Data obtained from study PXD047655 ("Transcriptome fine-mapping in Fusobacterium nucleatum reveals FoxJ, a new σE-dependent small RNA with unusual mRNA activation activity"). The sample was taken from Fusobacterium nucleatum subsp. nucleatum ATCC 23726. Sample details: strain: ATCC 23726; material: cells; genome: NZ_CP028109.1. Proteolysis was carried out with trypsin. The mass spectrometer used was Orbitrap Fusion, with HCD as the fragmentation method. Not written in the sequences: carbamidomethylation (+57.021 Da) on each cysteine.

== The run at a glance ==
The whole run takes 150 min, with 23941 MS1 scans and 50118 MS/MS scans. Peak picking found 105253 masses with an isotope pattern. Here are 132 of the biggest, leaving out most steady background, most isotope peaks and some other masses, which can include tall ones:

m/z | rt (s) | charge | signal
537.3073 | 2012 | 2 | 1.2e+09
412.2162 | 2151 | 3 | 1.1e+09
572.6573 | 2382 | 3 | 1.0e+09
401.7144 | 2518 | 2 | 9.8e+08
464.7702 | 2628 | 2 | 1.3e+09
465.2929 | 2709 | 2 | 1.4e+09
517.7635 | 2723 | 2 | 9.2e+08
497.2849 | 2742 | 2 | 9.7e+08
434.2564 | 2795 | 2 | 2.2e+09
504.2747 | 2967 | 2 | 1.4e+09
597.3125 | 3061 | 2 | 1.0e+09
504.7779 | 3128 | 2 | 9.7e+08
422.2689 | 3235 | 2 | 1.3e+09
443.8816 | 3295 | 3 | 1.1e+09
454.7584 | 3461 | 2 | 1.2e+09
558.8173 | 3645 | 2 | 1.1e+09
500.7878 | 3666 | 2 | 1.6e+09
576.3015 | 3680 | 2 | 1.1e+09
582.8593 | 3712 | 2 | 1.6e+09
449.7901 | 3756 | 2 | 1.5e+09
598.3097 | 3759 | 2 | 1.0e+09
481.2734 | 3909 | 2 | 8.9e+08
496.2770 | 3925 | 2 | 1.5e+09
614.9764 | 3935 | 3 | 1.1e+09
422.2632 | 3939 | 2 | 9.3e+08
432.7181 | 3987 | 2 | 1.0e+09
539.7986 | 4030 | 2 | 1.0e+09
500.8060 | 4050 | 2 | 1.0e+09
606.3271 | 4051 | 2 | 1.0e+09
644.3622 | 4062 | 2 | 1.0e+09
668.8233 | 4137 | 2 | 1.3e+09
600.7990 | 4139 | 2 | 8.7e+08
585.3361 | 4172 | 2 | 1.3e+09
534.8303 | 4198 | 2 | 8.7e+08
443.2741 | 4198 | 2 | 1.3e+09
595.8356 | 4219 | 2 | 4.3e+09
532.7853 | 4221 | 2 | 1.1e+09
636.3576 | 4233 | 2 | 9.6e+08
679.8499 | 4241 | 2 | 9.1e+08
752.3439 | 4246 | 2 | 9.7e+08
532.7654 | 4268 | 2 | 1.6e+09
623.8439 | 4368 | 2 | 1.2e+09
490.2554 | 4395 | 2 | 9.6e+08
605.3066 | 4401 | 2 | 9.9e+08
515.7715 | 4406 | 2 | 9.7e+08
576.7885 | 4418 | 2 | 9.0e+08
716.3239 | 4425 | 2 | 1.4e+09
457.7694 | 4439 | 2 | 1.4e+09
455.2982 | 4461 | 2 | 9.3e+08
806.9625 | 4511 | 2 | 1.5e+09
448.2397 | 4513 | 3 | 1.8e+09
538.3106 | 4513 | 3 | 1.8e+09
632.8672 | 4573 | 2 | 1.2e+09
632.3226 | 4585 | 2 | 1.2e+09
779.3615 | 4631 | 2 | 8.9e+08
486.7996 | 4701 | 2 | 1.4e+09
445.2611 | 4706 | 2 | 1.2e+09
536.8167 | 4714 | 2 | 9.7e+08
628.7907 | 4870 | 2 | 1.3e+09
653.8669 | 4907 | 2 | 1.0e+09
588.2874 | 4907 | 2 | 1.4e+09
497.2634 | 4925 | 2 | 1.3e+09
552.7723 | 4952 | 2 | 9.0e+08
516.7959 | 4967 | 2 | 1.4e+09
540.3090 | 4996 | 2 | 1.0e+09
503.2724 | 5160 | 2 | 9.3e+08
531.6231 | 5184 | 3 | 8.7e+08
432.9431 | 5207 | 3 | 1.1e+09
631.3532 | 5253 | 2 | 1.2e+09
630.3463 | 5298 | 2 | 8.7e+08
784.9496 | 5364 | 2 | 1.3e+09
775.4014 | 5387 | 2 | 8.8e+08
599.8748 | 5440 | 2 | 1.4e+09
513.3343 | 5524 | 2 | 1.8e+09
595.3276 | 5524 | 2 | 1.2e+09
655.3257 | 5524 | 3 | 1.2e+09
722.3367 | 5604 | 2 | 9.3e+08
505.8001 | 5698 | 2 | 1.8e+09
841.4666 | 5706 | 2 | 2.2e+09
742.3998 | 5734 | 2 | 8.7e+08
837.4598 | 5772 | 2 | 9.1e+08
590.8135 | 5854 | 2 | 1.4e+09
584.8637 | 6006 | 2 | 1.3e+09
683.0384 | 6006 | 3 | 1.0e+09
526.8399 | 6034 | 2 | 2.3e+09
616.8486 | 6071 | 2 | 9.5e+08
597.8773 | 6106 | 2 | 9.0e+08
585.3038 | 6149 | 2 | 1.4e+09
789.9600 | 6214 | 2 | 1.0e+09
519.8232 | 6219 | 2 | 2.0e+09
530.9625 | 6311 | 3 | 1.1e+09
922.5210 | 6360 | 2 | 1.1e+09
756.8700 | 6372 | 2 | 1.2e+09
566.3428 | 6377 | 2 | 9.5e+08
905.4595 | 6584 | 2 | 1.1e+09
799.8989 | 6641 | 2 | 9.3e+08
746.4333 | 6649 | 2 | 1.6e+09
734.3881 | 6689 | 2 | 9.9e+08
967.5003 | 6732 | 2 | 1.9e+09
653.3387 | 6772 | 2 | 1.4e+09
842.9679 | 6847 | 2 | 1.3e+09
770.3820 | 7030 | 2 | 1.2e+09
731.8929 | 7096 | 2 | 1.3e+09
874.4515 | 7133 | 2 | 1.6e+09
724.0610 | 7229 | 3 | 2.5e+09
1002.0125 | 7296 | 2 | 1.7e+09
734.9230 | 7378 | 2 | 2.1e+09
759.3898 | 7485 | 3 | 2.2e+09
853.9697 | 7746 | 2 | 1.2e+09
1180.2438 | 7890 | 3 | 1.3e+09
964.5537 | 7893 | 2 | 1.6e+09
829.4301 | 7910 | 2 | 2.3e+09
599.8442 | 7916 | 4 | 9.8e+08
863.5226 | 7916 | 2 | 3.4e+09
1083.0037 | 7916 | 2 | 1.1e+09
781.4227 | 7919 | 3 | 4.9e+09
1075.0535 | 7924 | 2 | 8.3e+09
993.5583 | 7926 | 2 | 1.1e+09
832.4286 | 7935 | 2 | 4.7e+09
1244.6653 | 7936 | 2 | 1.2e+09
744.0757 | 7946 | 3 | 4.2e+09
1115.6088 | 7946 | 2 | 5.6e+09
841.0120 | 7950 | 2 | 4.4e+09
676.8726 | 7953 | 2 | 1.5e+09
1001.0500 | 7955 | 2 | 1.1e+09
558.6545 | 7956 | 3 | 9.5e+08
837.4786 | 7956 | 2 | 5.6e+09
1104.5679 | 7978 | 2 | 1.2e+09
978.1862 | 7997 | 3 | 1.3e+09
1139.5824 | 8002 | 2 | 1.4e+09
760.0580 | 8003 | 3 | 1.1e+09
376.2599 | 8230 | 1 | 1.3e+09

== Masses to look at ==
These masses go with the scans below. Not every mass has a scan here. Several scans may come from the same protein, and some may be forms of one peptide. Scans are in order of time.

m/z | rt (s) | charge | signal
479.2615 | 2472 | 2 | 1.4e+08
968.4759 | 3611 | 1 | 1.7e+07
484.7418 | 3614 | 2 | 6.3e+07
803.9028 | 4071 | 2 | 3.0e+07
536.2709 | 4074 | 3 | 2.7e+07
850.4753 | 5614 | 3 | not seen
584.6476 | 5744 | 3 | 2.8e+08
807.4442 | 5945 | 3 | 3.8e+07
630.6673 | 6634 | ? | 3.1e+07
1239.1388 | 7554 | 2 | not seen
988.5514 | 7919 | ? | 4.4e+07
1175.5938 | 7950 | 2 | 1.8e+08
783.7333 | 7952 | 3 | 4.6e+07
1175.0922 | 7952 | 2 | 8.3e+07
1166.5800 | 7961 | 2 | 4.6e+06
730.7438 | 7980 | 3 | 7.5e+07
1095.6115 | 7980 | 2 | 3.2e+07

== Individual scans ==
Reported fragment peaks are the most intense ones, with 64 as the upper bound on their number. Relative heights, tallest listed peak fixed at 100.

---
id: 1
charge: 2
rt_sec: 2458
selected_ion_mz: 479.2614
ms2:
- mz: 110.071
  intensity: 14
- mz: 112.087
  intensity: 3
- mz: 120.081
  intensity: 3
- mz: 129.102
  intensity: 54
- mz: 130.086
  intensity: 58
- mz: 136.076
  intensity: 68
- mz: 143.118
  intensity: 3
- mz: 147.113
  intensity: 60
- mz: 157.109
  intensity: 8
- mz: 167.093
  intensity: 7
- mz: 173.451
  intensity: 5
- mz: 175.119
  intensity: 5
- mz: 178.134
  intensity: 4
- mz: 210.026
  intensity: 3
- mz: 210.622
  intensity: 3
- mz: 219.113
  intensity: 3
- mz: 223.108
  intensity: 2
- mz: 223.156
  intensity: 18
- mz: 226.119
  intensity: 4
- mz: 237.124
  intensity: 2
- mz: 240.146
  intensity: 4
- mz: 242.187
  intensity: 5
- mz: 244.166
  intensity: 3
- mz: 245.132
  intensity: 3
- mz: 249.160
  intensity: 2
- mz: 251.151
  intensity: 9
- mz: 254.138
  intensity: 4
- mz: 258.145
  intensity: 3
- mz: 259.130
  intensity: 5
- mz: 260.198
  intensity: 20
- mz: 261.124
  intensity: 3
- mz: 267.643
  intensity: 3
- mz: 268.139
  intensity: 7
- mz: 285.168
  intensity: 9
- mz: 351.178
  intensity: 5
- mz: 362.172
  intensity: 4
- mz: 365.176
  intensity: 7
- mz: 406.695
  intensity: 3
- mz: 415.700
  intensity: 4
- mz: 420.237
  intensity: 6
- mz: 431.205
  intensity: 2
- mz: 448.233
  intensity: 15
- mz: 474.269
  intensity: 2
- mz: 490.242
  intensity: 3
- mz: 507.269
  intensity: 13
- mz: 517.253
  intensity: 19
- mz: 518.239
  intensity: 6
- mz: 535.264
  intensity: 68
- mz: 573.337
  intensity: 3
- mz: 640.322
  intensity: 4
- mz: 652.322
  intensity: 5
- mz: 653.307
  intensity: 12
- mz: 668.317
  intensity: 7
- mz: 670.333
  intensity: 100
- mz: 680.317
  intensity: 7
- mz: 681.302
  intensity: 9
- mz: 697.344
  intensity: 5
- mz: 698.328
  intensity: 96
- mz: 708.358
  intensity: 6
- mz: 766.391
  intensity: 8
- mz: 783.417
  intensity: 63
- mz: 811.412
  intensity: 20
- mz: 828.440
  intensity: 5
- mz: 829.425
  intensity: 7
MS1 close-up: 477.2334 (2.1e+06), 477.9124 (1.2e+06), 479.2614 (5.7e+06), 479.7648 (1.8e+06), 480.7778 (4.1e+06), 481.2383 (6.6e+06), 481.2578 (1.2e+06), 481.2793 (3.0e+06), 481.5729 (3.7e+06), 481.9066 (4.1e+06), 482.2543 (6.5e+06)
Call: RQYSYLK
Match confidence: 0.99
Protein: DegT/DnrJ/EryC1/StrS aminotransferase family protein (degT, D5RFH1)
Ion assignments:
  112.087 immonium R-NH3
  129.102 y1-H2O
  130.086 y1-NH3
  136.076 immonium Y
  147.113 y1
  242.187 y2-H2O
  259.130 b4-H2O++
  260.198 y2
  268.139 b4++
  285.168 b2
  420.237 a3
  431.205 b3-NH3
  448.233 b3
  507.269 a4
  517.253 b4-H2O
  518.239 b4-NH3
  535.264 b4
  670.333 a5
  680.317 b5-H2O
  681.302 b5-NH3
  698.328 b5
  783.417 a6
  811.412 b6

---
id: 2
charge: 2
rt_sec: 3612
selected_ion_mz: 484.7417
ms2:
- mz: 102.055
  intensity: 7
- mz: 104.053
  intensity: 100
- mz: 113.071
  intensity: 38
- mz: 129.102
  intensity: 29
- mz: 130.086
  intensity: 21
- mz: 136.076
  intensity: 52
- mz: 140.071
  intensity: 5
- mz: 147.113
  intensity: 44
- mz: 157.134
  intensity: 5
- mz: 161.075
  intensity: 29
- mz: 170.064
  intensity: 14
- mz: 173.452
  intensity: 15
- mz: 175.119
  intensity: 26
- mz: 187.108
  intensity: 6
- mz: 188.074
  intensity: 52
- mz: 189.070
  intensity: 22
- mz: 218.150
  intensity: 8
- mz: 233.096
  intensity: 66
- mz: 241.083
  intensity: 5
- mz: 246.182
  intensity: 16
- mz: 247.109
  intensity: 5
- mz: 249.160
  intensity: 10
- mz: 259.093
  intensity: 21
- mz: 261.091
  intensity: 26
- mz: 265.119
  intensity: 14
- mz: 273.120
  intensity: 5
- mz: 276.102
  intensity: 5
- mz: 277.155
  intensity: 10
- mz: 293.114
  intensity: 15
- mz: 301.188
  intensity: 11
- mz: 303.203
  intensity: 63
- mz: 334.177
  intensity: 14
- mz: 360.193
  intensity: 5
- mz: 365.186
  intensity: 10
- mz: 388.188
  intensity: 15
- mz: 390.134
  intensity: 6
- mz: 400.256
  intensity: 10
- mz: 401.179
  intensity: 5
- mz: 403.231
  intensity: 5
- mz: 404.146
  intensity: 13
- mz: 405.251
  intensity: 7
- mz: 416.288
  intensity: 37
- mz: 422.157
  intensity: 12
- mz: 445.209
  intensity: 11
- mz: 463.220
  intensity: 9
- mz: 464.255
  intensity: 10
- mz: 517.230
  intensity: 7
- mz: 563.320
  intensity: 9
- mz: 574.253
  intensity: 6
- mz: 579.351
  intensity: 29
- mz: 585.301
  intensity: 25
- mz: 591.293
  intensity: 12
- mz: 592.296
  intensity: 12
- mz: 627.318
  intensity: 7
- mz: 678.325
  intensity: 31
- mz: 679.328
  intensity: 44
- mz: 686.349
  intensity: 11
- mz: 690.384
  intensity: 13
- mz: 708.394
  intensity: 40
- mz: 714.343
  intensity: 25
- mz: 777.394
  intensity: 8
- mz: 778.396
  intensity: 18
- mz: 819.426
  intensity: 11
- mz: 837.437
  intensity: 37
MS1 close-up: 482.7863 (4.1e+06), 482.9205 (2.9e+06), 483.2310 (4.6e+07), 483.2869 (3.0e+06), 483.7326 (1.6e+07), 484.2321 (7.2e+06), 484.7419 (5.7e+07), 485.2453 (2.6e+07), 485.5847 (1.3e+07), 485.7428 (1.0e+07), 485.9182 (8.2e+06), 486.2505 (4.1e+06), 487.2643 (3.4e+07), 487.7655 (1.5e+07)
Call: MEEYLGVK
Match confidence: 0.99
Protein: DegT/DnrJ/EryC1/StrS aminotransferase family protein (degT, D5RFH1)
Ion assignments:
  102.055 immonium E
  104.053 immonium M
  129.102 y1-H2O
  130.086 y1-NH3
  136.076 immonium Y
  147.113 y1
  233.096 a2
  241.083 internal EE-H2O
  246.182 y2
  249.160 internal YL-CO
  259.093 internal EE
  261.091 b2
  265.119 internal EY-CO
  277.155 internal YL
  293.114 internal EY
  303.203 y3
  334.177 internal YLG
  390.134 b3
  404.146 internal EEY-H2O
  416.288 y4
  422.157 internal EEY
  463.220 internal EYLG
  579.351 y5
  690.384 y6-H2O
  708.394 y6
  819.426 y7-H2O
  837.437 y7
Probably mixed in: GMVSGMIDR [z=2] - y1 175.119, b2 189.070, y3 403.231, y5 591.293, y6 678.325, y7 777.394

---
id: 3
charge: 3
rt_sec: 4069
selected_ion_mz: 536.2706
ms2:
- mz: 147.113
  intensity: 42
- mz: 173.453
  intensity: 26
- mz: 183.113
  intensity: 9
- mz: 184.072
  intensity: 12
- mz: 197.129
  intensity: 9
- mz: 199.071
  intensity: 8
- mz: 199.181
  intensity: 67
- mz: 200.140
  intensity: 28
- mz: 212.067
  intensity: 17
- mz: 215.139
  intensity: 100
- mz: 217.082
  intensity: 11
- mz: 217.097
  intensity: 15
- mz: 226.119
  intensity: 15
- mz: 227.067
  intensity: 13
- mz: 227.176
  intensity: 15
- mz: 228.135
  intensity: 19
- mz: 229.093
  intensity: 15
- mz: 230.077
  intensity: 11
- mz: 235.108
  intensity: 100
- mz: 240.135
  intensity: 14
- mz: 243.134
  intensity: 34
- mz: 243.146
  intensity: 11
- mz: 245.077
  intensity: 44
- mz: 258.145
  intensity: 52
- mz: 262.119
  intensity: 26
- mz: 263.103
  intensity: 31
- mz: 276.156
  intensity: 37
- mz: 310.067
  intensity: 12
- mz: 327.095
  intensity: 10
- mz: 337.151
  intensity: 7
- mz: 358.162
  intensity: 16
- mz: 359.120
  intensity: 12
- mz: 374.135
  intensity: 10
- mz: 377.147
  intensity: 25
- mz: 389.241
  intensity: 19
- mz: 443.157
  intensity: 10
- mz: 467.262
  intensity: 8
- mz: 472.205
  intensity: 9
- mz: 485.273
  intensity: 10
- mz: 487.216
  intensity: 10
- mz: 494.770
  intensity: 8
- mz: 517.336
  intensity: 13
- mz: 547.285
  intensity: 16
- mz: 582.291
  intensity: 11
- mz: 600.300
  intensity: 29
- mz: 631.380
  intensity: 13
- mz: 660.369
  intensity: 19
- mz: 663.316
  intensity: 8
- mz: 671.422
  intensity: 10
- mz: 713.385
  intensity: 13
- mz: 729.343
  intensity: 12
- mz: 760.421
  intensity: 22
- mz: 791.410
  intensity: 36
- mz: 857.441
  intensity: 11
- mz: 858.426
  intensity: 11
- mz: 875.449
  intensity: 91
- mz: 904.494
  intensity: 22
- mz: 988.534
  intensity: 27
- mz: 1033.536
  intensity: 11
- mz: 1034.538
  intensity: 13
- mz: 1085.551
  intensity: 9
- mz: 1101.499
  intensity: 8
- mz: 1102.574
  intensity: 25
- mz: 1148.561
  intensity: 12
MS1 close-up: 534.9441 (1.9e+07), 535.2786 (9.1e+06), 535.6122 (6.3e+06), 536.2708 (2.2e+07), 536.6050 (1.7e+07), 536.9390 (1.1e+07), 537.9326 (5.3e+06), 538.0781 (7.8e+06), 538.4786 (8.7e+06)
Call: LEDFNIDENKIEK
Match confidence: 0.99
Protein: DegT/DnrJ/EryC1/StrS aminotransferase family protein (degT, D5RFH1)
Ion assignments:
  147.113 y1
  215.139 a2
  243.134 b2
  258.145 y2-H2O
  276.156 y2
  358.162 b3
  359.120 internal DEN
  377.147 internal DFN
  389.241 y3
  472.205 internal NIDE
  485.273 internal ENKI
  487.216 b4-H2O
  494.770 y8++
  517.336 y4
  631.380 y5
  760.421 y6
  857.441 y7-H2O
  858.426 y7-NH3
  875.449 y7
  988.534 y8
  1085.551 y9-NH3
  1102.574 y9
Probably mixed in: LLNNDELMIRDEK [z=3] - b2 227.176, y4 547.285, y5 660.369, y6 791.410, y7 904.494, y8 1033.536, y9 1148.561

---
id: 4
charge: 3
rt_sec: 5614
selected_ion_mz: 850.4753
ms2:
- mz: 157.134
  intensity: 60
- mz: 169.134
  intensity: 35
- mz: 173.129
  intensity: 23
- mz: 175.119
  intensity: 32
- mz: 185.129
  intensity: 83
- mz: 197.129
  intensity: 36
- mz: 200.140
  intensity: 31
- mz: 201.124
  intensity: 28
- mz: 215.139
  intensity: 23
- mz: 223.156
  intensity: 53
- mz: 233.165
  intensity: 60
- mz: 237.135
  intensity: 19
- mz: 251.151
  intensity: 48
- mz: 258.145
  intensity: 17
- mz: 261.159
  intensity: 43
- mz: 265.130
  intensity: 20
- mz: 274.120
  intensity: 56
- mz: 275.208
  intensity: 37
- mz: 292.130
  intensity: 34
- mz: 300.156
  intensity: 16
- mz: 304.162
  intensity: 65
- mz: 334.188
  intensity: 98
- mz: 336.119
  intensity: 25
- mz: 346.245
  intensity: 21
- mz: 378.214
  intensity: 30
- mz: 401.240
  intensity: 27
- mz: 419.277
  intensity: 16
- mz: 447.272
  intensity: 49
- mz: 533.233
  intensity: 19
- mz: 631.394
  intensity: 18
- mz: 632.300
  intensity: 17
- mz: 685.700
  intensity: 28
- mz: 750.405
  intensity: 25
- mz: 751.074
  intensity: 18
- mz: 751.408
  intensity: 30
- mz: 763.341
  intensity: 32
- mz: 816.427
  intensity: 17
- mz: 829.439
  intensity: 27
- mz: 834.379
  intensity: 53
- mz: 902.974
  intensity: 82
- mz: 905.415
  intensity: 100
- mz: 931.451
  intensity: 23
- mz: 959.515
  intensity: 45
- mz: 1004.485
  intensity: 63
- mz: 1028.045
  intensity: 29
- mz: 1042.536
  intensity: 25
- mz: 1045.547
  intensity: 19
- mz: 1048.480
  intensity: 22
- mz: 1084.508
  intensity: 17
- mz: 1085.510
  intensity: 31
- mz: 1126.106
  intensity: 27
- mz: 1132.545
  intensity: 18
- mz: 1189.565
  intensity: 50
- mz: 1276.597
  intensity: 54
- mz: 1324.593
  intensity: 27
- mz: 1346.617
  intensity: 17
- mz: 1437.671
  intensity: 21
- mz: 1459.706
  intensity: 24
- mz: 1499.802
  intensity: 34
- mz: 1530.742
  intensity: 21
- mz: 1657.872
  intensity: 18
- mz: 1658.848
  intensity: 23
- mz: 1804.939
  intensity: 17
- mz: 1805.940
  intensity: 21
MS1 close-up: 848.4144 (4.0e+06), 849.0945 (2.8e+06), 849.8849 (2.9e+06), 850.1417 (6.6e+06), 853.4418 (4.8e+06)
Call: AIIPVHIFGTPANMDRINEIAKK via the M+1 peak
Match confidence: 0.90
Protein: DegT/DnrJ/EryC1/StrS aminotransferase family protein (degT, D5RFH1)
Ion assignments:
  157.134 a2
  185.129 b2
  275.208 y2
  334.188 internal PVH
  346.245 y3
  447.272 internal IPVH
  631.394 b6
  750.405 y13++
  751.074 y20+++
  751.408 y20+++ isotope
  829.439 y15++
  902.974 y16++
  959.515 y17++
  1028.045 y18++
  1045.547 b19++
  1126.106 y20++
  1499.802 y13
  1657.872 y15
  1804.939 y16
  1805.940 y16 isotope

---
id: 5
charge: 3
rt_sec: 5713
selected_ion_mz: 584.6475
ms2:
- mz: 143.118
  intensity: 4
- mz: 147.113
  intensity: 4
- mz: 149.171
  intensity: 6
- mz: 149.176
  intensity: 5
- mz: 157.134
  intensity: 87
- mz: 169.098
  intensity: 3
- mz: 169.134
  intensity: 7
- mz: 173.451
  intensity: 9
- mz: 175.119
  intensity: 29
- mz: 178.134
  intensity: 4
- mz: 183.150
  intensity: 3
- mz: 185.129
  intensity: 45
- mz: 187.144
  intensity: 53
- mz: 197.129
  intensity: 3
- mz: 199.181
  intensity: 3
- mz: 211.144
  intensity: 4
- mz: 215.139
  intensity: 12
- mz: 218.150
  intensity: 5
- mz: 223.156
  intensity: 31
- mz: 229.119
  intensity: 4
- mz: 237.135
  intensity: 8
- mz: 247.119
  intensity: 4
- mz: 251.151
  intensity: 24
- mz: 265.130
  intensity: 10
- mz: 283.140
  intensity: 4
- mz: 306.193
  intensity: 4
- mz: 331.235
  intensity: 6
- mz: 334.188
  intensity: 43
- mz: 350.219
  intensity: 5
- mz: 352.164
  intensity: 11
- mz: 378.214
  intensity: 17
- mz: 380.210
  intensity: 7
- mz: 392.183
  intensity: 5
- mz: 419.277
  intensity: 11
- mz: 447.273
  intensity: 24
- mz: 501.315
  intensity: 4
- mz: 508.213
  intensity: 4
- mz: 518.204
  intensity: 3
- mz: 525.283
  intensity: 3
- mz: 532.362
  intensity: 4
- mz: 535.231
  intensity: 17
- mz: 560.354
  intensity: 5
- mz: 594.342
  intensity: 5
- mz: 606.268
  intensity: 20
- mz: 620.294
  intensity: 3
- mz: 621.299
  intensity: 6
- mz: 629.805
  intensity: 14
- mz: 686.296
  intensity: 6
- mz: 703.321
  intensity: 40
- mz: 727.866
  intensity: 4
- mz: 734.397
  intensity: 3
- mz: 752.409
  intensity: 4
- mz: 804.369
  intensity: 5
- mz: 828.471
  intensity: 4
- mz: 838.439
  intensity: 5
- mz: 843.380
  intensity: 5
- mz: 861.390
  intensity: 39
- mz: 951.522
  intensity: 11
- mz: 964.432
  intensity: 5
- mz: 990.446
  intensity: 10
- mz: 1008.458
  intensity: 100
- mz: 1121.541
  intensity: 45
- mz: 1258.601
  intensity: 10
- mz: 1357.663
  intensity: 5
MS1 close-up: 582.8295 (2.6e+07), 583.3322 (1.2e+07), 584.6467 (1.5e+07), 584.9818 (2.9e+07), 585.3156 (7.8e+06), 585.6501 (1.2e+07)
Call: AIIPVHIFGTPANMDR
Match confidence: 0.99
Protein: DegT/DnrJ/EryC1/StrS aminotransferase family protein (degT, D5RFH1)
Ion assignments:
  157.134 a2
  169.098 internal PA
  169.134 internal PV-CO
  175.119 y1
  183.150 internal IP-CO
  185.129 b2
  197.129 internal PV
  211.144 internal IP
  223.156 internal HI-CO
  237.135 internal VH
  251.151 internal HI
  283.140 internal PAN
  334.188 internal PVH
  350.219 internal VHI
  352.164 y6++
  447.273 internal IPVH
  518.204 y4-NH3
  535.231 y4
  594.342 internal PVHIF
  606.268 y5
  629.805 y11++
  686.296 y6-NH3
  703.321 y6
  727.866 y13++
  804.369 y7
  843.380 y8-H2O
  861.390 y8
  990.446 y9-H2O
  1008.458 y9
  1121.541 y10
  1258.601 y11
  1357.663 y12

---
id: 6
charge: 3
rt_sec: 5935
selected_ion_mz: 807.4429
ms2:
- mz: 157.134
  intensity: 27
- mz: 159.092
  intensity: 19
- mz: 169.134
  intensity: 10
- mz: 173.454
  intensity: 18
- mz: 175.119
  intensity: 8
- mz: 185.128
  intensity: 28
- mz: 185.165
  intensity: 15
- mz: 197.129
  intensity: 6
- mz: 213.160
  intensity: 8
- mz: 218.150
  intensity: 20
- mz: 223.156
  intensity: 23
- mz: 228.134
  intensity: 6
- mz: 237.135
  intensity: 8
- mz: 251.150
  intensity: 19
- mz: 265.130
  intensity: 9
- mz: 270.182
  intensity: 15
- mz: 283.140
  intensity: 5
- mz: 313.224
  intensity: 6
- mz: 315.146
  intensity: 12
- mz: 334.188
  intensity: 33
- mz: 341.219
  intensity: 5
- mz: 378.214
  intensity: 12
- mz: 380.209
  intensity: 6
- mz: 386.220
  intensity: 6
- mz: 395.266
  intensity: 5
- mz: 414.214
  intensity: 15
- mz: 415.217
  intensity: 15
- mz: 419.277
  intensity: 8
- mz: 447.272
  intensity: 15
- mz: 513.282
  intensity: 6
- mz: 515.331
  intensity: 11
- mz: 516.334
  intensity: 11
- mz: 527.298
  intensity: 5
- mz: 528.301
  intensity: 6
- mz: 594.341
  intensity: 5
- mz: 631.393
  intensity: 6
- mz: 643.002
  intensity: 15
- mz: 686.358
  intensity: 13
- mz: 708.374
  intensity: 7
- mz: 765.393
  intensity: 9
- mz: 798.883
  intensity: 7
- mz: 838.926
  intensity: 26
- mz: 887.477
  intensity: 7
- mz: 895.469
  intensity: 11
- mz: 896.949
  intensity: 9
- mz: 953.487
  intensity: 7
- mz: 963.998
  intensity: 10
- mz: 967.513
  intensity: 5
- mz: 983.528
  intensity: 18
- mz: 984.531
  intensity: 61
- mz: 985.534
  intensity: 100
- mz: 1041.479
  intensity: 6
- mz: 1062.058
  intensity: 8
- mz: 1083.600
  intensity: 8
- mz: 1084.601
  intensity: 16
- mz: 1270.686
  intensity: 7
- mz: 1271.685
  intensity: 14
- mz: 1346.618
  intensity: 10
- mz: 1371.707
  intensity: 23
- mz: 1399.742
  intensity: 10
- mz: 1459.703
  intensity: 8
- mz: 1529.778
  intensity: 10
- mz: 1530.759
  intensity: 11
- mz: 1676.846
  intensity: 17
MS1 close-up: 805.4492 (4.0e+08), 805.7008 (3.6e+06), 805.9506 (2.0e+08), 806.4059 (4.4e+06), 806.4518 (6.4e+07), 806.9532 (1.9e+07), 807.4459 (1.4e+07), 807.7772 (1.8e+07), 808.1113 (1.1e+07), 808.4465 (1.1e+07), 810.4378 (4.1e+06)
Relative to scan 5, the neutral mass is about 668.39 Da heavier. The peaks in common include that scan's b2. Moved by the same mass, divided by the ion's charge: that scan's y6 to 1371.707 (y12 here), y6++ to 686.358 (y12++ here), y8 to 1529.778 (y14 here), y9 to 1676.846 (y15 here), y11++ to 963.998 (y17++ here).
Call: AIIPVHIFGTPANMDRINEIAK
Match confidence: 0.90
Protein: DegT/DnrJ/EryC1/StrS aminotransferase family protein (degT, D5RFH1)
Ion assignments:
  157.134 a2
  185.128 b2
  218.150 y2
  283.140 internal PAN
  313.224 y3-H2O
  334.188 internal PVH
  395.266 b4
  447.272 internal IPVH
  513.282 internal RINE
  594.341 internal PVHIF
  631.393 b6
  686.358 y12++
  708.374 y19+++
  765.393 y14++
  838.926 y15++
  895.469 y16++
  963.998 y17++
  1062.058 y19++
  1371.707 y12
  1529.778 y14
  1676.846 y15

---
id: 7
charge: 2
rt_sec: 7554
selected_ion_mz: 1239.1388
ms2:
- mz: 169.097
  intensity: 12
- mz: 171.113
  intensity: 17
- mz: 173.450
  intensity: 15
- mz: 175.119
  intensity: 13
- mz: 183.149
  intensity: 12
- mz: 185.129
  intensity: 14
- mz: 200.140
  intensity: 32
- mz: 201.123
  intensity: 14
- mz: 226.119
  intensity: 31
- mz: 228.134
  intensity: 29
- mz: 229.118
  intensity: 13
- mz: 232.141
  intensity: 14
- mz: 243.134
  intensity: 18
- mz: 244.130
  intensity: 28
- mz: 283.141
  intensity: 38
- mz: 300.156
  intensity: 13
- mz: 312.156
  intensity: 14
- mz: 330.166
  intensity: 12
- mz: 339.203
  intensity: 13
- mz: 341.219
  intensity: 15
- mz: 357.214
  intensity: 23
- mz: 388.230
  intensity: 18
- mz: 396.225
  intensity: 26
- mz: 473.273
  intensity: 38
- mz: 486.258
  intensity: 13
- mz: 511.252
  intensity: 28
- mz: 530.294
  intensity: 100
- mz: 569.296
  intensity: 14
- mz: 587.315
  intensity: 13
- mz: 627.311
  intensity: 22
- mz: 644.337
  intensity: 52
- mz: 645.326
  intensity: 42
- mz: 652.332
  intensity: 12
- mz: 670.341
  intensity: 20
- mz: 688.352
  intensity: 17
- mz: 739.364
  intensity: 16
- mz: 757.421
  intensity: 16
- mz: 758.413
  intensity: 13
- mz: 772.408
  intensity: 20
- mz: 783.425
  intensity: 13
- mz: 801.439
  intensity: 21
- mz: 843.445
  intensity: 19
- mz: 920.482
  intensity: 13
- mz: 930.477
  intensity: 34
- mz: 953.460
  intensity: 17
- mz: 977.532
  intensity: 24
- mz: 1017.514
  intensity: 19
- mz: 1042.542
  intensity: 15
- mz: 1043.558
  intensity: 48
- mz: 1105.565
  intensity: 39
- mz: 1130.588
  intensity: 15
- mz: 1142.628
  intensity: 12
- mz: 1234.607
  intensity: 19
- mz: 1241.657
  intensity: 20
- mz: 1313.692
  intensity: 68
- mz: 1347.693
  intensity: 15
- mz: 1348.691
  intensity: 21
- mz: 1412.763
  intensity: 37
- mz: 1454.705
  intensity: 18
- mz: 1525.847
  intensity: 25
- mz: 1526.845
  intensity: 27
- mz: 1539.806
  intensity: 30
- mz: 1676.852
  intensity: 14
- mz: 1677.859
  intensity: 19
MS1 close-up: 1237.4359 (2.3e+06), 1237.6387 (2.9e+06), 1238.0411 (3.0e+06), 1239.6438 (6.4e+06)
Call: KDIETTISEILEGGAYINGPQTK
Match confidence: 0.98
Protein: DegT/DnrJ/EryC1/StrS aminotransferase family protein (degT, D5RFH1)
Ion assignments:
  200.140 internal IN-CO
  201.123 internal IS
  226.119 b2-H2O
  228.134 internal IN
  229.118 internal DI
  243.134 internal IE
  244.130 b2
  283.141 internal GPQ
  300.156 internal LEG
  330.166 internal ISE
  339.203 b3-H2O
  357.214 b3
  473.273 y4
  486.258 b4
  530.294 y5
  569.296 b5-H2O
  627.311 y6-NH3
  644.337 y6
  670.341 b6-H2O
  688.352 b6
  757.421 y7
  783.425 b7-H2O
  801.439 b7
  920.482 y8
  1017.514 b9
  1042.542 b20-H2O++
  1105.565 y11
  1130.588 b10
  1234.607 y12
  1347.693 y13
  1348.691 y13 isotope
  1539.806 b15-H2O
  1676.852 y16
  1677.859 y16 isotope
Probably mixed in: VDPANIDEVIVGNVLSAGQAQGVGR [z=2] - y1 175.119, y2 232.141, b3 312.156, y4 388.230, y8 772.408, y9 843.445, y10 930.477, b9 953.460, y11 1043.558, y12 1142.628, y14 1313.692, y15 1412.763, y16 1525.847

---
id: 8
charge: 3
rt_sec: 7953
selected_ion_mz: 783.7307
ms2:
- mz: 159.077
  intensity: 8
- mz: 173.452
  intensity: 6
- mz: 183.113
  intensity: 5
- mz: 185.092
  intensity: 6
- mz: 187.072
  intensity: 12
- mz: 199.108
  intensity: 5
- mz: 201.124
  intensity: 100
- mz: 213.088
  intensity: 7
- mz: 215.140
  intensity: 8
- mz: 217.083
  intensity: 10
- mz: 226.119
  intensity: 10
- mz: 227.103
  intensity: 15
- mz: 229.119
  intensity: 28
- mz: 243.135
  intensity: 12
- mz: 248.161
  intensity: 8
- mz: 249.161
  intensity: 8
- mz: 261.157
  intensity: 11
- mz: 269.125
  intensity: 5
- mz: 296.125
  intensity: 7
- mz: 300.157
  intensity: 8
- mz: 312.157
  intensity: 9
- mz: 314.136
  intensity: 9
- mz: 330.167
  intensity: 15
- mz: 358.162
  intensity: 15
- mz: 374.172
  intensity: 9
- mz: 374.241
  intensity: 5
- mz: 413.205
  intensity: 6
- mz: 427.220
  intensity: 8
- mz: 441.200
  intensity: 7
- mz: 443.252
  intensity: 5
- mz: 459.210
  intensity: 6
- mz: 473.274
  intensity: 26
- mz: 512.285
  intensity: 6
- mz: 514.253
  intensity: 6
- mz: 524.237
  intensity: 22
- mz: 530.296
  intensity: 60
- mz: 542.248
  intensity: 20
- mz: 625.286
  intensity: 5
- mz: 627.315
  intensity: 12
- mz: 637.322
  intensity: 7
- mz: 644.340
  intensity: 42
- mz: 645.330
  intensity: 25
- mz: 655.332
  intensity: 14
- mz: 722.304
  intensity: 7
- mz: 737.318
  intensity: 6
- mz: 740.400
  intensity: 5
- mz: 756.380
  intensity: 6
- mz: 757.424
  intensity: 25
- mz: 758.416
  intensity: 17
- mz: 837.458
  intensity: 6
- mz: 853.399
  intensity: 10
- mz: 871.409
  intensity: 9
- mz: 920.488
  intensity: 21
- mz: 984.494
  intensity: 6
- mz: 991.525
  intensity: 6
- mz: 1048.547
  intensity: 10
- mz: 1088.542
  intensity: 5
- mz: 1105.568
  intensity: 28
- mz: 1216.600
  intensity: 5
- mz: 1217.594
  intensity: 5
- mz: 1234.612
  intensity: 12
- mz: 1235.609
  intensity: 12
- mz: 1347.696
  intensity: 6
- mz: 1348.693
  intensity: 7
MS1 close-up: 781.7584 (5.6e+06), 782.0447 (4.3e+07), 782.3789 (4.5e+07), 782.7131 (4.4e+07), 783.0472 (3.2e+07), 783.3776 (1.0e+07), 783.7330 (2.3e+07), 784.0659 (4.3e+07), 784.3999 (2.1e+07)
Against scan 7, the neutral mass is about 128.09 Da lighter. Shared peaks include that scan's y4, y5, y6, y7, y8, y11, y12 and y13. Shifted by that mass: that scan's b3 to 229.119 (b2 here), b4 to 358.162 (b3 here).
Call: DIETTISEILEGGAYINGPQTK
Match confidence: 0.99
Protein: DegT/DnrJ/EryC1/StrS aminotransferase family protein (degT, D5RFH1)
Ion assignments:
  159.077 internal EG-CO
  187.072 internal EG
  201.124 a2
  215.140 internal TI
  217.083 internal SE
  226.119 internal PQ
  229.119 b2
  243.135 internal IE
  248.161 y2
  269.125 internal NGP
  300.157 internal LEG
  330.167 a3
  358.162 b3
  441.200 b4-H2O
  443.252 internal ISEI
  459.210 b4
  473.274 y4
  512.285 y5-H2O
  530.296 y5
  542.248 b5-H2O
  627.315 y6-NH3
  644.340 y6
  655.332 b6-H2O
  740.400 y7-NH3
  757.424 y7
  871.409 b8-H2O
  920.488 y8
  984.494 b9-H2O
  991.525 y9
  1048.547 y10
  1088.542 y11-NH3
  1105.568 y11
  1216.600 y12-H2O
  1217.594 y12-NH3
  1234.612 y12
  1235.609 y12 isotope
  1347.696 y13
  1348.693 y13 isotope

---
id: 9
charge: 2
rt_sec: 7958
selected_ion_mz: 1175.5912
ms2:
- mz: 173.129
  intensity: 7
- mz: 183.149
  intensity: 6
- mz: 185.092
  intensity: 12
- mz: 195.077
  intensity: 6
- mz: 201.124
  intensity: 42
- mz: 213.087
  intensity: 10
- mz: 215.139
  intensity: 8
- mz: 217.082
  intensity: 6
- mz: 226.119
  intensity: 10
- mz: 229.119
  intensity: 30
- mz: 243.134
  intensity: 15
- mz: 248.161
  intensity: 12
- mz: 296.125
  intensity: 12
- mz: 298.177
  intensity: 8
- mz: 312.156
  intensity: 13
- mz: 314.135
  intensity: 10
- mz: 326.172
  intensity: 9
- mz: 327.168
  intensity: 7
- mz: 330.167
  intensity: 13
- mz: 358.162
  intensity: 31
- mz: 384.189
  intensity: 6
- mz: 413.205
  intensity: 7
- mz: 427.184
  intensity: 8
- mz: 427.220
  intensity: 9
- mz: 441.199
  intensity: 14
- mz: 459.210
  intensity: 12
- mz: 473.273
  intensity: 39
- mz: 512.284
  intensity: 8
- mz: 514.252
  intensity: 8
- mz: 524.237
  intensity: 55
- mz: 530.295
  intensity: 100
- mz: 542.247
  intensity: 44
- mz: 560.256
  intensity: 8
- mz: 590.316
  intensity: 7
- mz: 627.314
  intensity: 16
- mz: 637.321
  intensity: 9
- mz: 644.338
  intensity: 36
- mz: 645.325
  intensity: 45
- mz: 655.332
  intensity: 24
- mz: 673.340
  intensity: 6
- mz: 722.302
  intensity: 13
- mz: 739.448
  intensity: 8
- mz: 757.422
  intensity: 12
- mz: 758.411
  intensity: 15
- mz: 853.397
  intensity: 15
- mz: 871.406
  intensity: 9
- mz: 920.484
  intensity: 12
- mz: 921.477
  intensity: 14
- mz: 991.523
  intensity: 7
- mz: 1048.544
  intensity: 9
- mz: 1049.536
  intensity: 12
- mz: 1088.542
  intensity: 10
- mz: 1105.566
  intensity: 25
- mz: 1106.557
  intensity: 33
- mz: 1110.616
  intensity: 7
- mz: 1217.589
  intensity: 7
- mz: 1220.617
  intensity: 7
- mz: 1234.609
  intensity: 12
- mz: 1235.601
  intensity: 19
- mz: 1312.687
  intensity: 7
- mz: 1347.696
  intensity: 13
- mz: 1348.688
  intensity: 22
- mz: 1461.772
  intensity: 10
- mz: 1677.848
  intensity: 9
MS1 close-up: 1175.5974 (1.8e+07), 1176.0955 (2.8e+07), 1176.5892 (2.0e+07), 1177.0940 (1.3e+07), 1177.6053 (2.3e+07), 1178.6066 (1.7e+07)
Relative to scan 8, this peptide measures about 1.00 Da heavier. Recurring here: that scan's b2, b3, b4, y2, y4 and y5. Moved by the same mass: scan 8's y6 to 645.325, y7 to 758.411, y8 to 921.477, y10 to 1049.536, y11 to 1106.557.
Call: DIETTISEILEGGAYIN[+0.9840]GPQTK
Match confidence: 0.90
Protein: DegT/DnrJ/EryC1/StrS aminotransferase family protein (degT, D5RFH1)
Ion assignments:
  201.124 a2
  215.139 internal TI
  217.082 internal SE
  226.119 internal PQ
  229.119 b2
  243.134 internal IE
  248.161 y2
  327.168 internal PQT
  330.167 a3
  358.162 b3
  384.189 internal GPQT
  441.199 b4-H2O
  459.210 b4
  473.273 y4
  512.284 y5-H2O
  530.295 y5
  542.247 b5-H2O
  560.256 b5
  627.314 y6-H2O
  645.325 y6
  655.332 b6-H2O
  673.340 b6
  758.411 y7
  871.406 b8-H2O
  921.477 y8
  1049.536 y10
  1088.542 y11-H2O
  1106.557 y11
  1217.589 y12-H2O
  1235.601 y12
  1348.688 y13
  1461.772 y14
  1677.848 y16

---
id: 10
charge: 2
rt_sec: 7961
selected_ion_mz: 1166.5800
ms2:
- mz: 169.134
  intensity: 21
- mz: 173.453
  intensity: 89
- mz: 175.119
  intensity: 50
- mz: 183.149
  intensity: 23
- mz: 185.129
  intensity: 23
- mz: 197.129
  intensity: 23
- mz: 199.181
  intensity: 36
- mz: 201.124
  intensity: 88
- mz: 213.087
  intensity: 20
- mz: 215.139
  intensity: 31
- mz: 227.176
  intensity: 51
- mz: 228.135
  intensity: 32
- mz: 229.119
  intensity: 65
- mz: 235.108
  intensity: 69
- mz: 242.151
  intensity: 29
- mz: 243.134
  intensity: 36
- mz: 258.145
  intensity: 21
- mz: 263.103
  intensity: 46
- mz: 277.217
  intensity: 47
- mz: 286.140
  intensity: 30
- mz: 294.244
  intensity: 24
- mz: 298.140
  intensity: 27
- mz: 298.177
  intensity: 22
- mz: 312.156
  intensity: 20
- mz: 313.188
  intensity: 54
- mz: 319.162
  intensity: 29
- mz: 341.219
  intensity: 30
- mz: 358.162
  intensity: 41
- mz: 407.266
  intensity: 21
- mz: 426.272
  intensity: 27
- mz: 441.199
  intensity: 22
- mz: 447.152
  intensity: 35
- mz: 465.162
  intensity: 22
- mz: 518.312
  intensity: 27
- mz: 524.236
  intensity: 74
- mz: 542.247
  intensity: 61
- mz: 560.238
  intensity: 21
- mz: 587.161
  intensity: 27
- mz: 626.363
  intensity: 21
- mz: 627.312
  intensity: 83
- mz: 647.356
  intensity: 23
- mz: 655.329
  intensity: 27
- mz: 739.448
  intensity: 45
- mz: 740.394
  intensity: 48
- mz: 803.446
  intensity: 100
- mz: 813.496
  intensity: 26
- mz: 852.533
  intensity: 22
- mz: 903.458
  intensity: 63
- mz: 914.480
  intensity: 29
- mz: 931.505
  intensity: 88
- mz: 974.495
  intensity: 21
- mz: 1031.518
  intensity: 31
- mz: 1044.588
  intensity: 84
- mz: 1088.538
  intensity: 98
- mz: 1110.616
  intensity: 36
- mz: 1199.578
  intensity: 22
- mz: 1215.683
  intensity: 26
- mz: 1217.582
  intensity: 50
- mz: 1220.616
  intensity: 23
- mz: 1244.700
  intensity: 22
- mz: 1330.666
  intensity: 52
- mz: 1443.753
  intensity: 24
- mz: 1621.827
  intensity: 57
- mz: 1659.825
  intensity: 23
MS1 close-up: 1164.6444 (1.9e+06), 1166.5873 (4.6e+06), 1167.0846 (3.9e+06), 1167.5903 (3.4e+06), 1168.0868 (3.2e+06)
Compared with scan 8, the neutral mass is about 17.02 Da lighter. Shared peaks include that scan's b2 and b3. Shifted by that mass: scan 8's y6 to 627.312, y7 to 740.394, y8 to 903.458, y9 to 974.495, y10 to 1031.518.
Call: DIETTISEILEGGAYIN[-17.0265]GPQTK
Match confidence: 0.50
Competing matches: DIETTISEILEGGAYINGPQ[-17.0265]TK [0.20]
The doubt is over which residue is modified.
Protein: DegT/DnrJ/EryC1/StrS aminotransferase family protein (degT, D5RFH1), if the peptide is right
Ion assignments (first sequence):
  201.124 a2
  229.119 b2
  358.162 b3
  441.199 b4-H2O
  542.247 b5-H2O
  627.312 y6
  655.329 b6-H2O
  740.394 y7
  903.458 y8
  974.495 y9
  1031.518 y10
  1088.538 y11
  1199.578 y12-H2O
  1217.582 y12
  1330.666 y13
  1443.753 y14
  1659.825 y16

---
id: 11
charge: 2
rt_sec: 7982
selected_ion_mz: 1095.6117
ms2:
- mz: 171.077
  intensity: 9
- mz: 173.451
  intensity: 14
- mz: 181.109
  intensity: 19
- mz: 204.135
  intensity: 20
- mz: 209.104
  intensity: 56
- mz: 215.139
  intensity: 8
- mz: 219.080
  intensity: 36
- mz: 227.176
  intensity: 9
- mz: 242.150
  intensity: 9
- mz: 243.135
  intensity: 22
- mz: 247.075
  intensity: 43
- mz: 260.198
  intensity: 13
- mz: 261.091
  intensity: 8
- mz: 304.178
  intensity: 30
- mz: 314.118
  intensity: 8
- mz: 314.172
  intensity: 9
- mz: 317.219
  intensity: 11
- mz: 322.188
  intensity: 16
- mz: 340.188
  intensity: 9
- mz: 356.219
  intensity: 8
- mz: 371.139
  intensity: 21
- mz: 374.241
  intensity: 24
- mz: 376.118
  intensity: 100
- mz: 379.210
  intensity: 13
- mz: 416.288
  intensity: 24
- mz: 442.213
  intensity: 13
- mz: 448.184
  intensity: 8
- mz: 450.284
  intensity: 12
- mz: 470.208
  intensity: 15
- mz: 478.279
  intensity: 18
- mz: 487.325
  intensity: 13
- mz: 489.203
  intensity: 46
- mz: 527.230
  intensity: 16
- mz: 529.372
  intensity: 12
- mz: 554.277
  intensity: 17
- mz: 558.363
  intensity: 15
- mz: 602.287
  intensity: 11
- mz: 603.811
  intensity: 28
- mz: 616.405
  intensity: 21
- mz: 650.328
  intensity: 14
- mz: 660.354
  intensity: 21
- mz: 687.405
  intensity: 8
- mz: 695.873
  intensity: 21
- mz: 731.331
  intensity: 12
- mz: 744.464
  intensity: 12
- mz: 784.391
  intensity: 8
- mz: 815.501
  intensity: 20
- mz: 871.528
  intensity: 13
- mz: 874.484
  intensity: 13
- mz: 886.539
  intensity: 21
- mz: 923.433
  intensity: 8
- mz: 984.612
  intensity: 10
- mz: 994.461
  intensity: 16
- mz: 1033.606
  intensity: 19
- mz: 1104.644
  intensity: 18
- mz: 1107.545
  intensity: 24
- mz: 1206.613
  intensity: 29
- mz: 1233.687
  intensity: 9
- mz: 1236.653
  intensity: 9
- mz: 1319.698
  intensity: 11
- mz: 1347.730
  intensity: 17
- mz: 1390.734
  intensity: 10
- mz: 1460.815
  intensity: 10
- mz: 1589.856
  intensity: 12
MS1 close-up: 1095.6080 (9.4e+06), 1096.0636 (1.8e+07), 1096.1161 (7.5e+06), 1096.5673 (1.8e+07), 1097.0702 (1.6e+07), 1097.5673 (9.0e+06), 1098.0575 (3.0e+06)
Call: HAIGVGN[+0.9840]GTDALVIALEALGIGK
Match confidence: 0.98
Protein: DegT/DnrJ/EryC1/StrS aminotransferase family protein (degT, D5RFH1)
Ion assignments:
  181.109 a2
  204.135 y2
  209.104 b2
  215.139 internal LE-CO
  242.150 internal AIG
  243.135 internal LE
  304.178 b3-H2O
  314.172 internal ALE
  317.219 y3
  322.188 b3
  374.241 y4
  379.210 b4
  450.284 a5
  478.279 b5
  487.325 y5
  554.277 b12++
  558.363 y6
  603.811 b13++
  650.328 b7
  660.354 b14++
  687.405 y7
  695.873 b15++
  871.528 y9
  984.612 y10
  994.461 b11
  1107.545 b12
  1206.613 b13
  1319.698 b14
  1390.734 b15

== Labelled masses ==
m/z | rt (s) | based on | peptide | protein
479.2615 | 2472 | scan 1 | RQYSYLK | degT
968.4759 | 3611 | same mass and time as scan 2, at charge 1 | MEEYLGVK | degT
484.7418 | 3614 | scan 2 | MEEYLGVK | degT
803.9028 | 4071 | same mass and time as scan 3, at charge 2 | LEDFNIDENKIEK | degT
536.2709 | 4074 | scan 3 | LEDFNIDENKIEK | degT
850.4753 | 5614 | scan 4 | AIIPVHIFGTPANMDRINEIAKK via the M+1 peak | degT
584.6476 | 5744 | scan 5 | AIIPVHIFGTPANMDR | degT
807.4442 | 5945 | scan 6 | AIIPVHIFGTPANMDRINEIAK | degT
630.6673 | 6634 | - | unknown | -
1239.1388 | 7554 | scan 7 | KDIETTISEILEGGAYINGPQTK | degT
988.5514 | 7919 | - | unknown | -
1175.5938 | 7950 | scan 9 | DIETTISEILEGGAYIN[+0.9840]GPQTK | degT
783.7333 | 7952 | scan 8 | DIETTISEILEGGAYINGPQTK | degT
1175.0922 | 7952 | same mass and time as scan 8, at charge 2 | DIETTISEILEGGAYINGPQTK | degT
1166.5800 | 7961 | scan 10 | DIETTISEILEGGAYIN[-17.0265]GPQTK (uncertain) | degT, if the peptide is right
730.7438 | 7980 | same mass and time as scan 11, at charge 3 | HAIGVGN[+0.9840]GTDALVIALEALGIGK | degT
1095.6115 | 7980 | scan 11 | HAIGVGN[+0.9840]GTDALVIALEALGIGK | degT

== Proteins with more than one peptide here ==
- Scans 1, 2, 3, 4, 5, 6, 7, 8, 9 and 11: 9 peptides of DegT/DnrJ/EryC1/StrS aminotransferase family protein (degT, D5RFH1). These scans cover residues 17-46, 52-82, 114-126 and 134-156 of its 402 residues. Scan 10 may belong here too.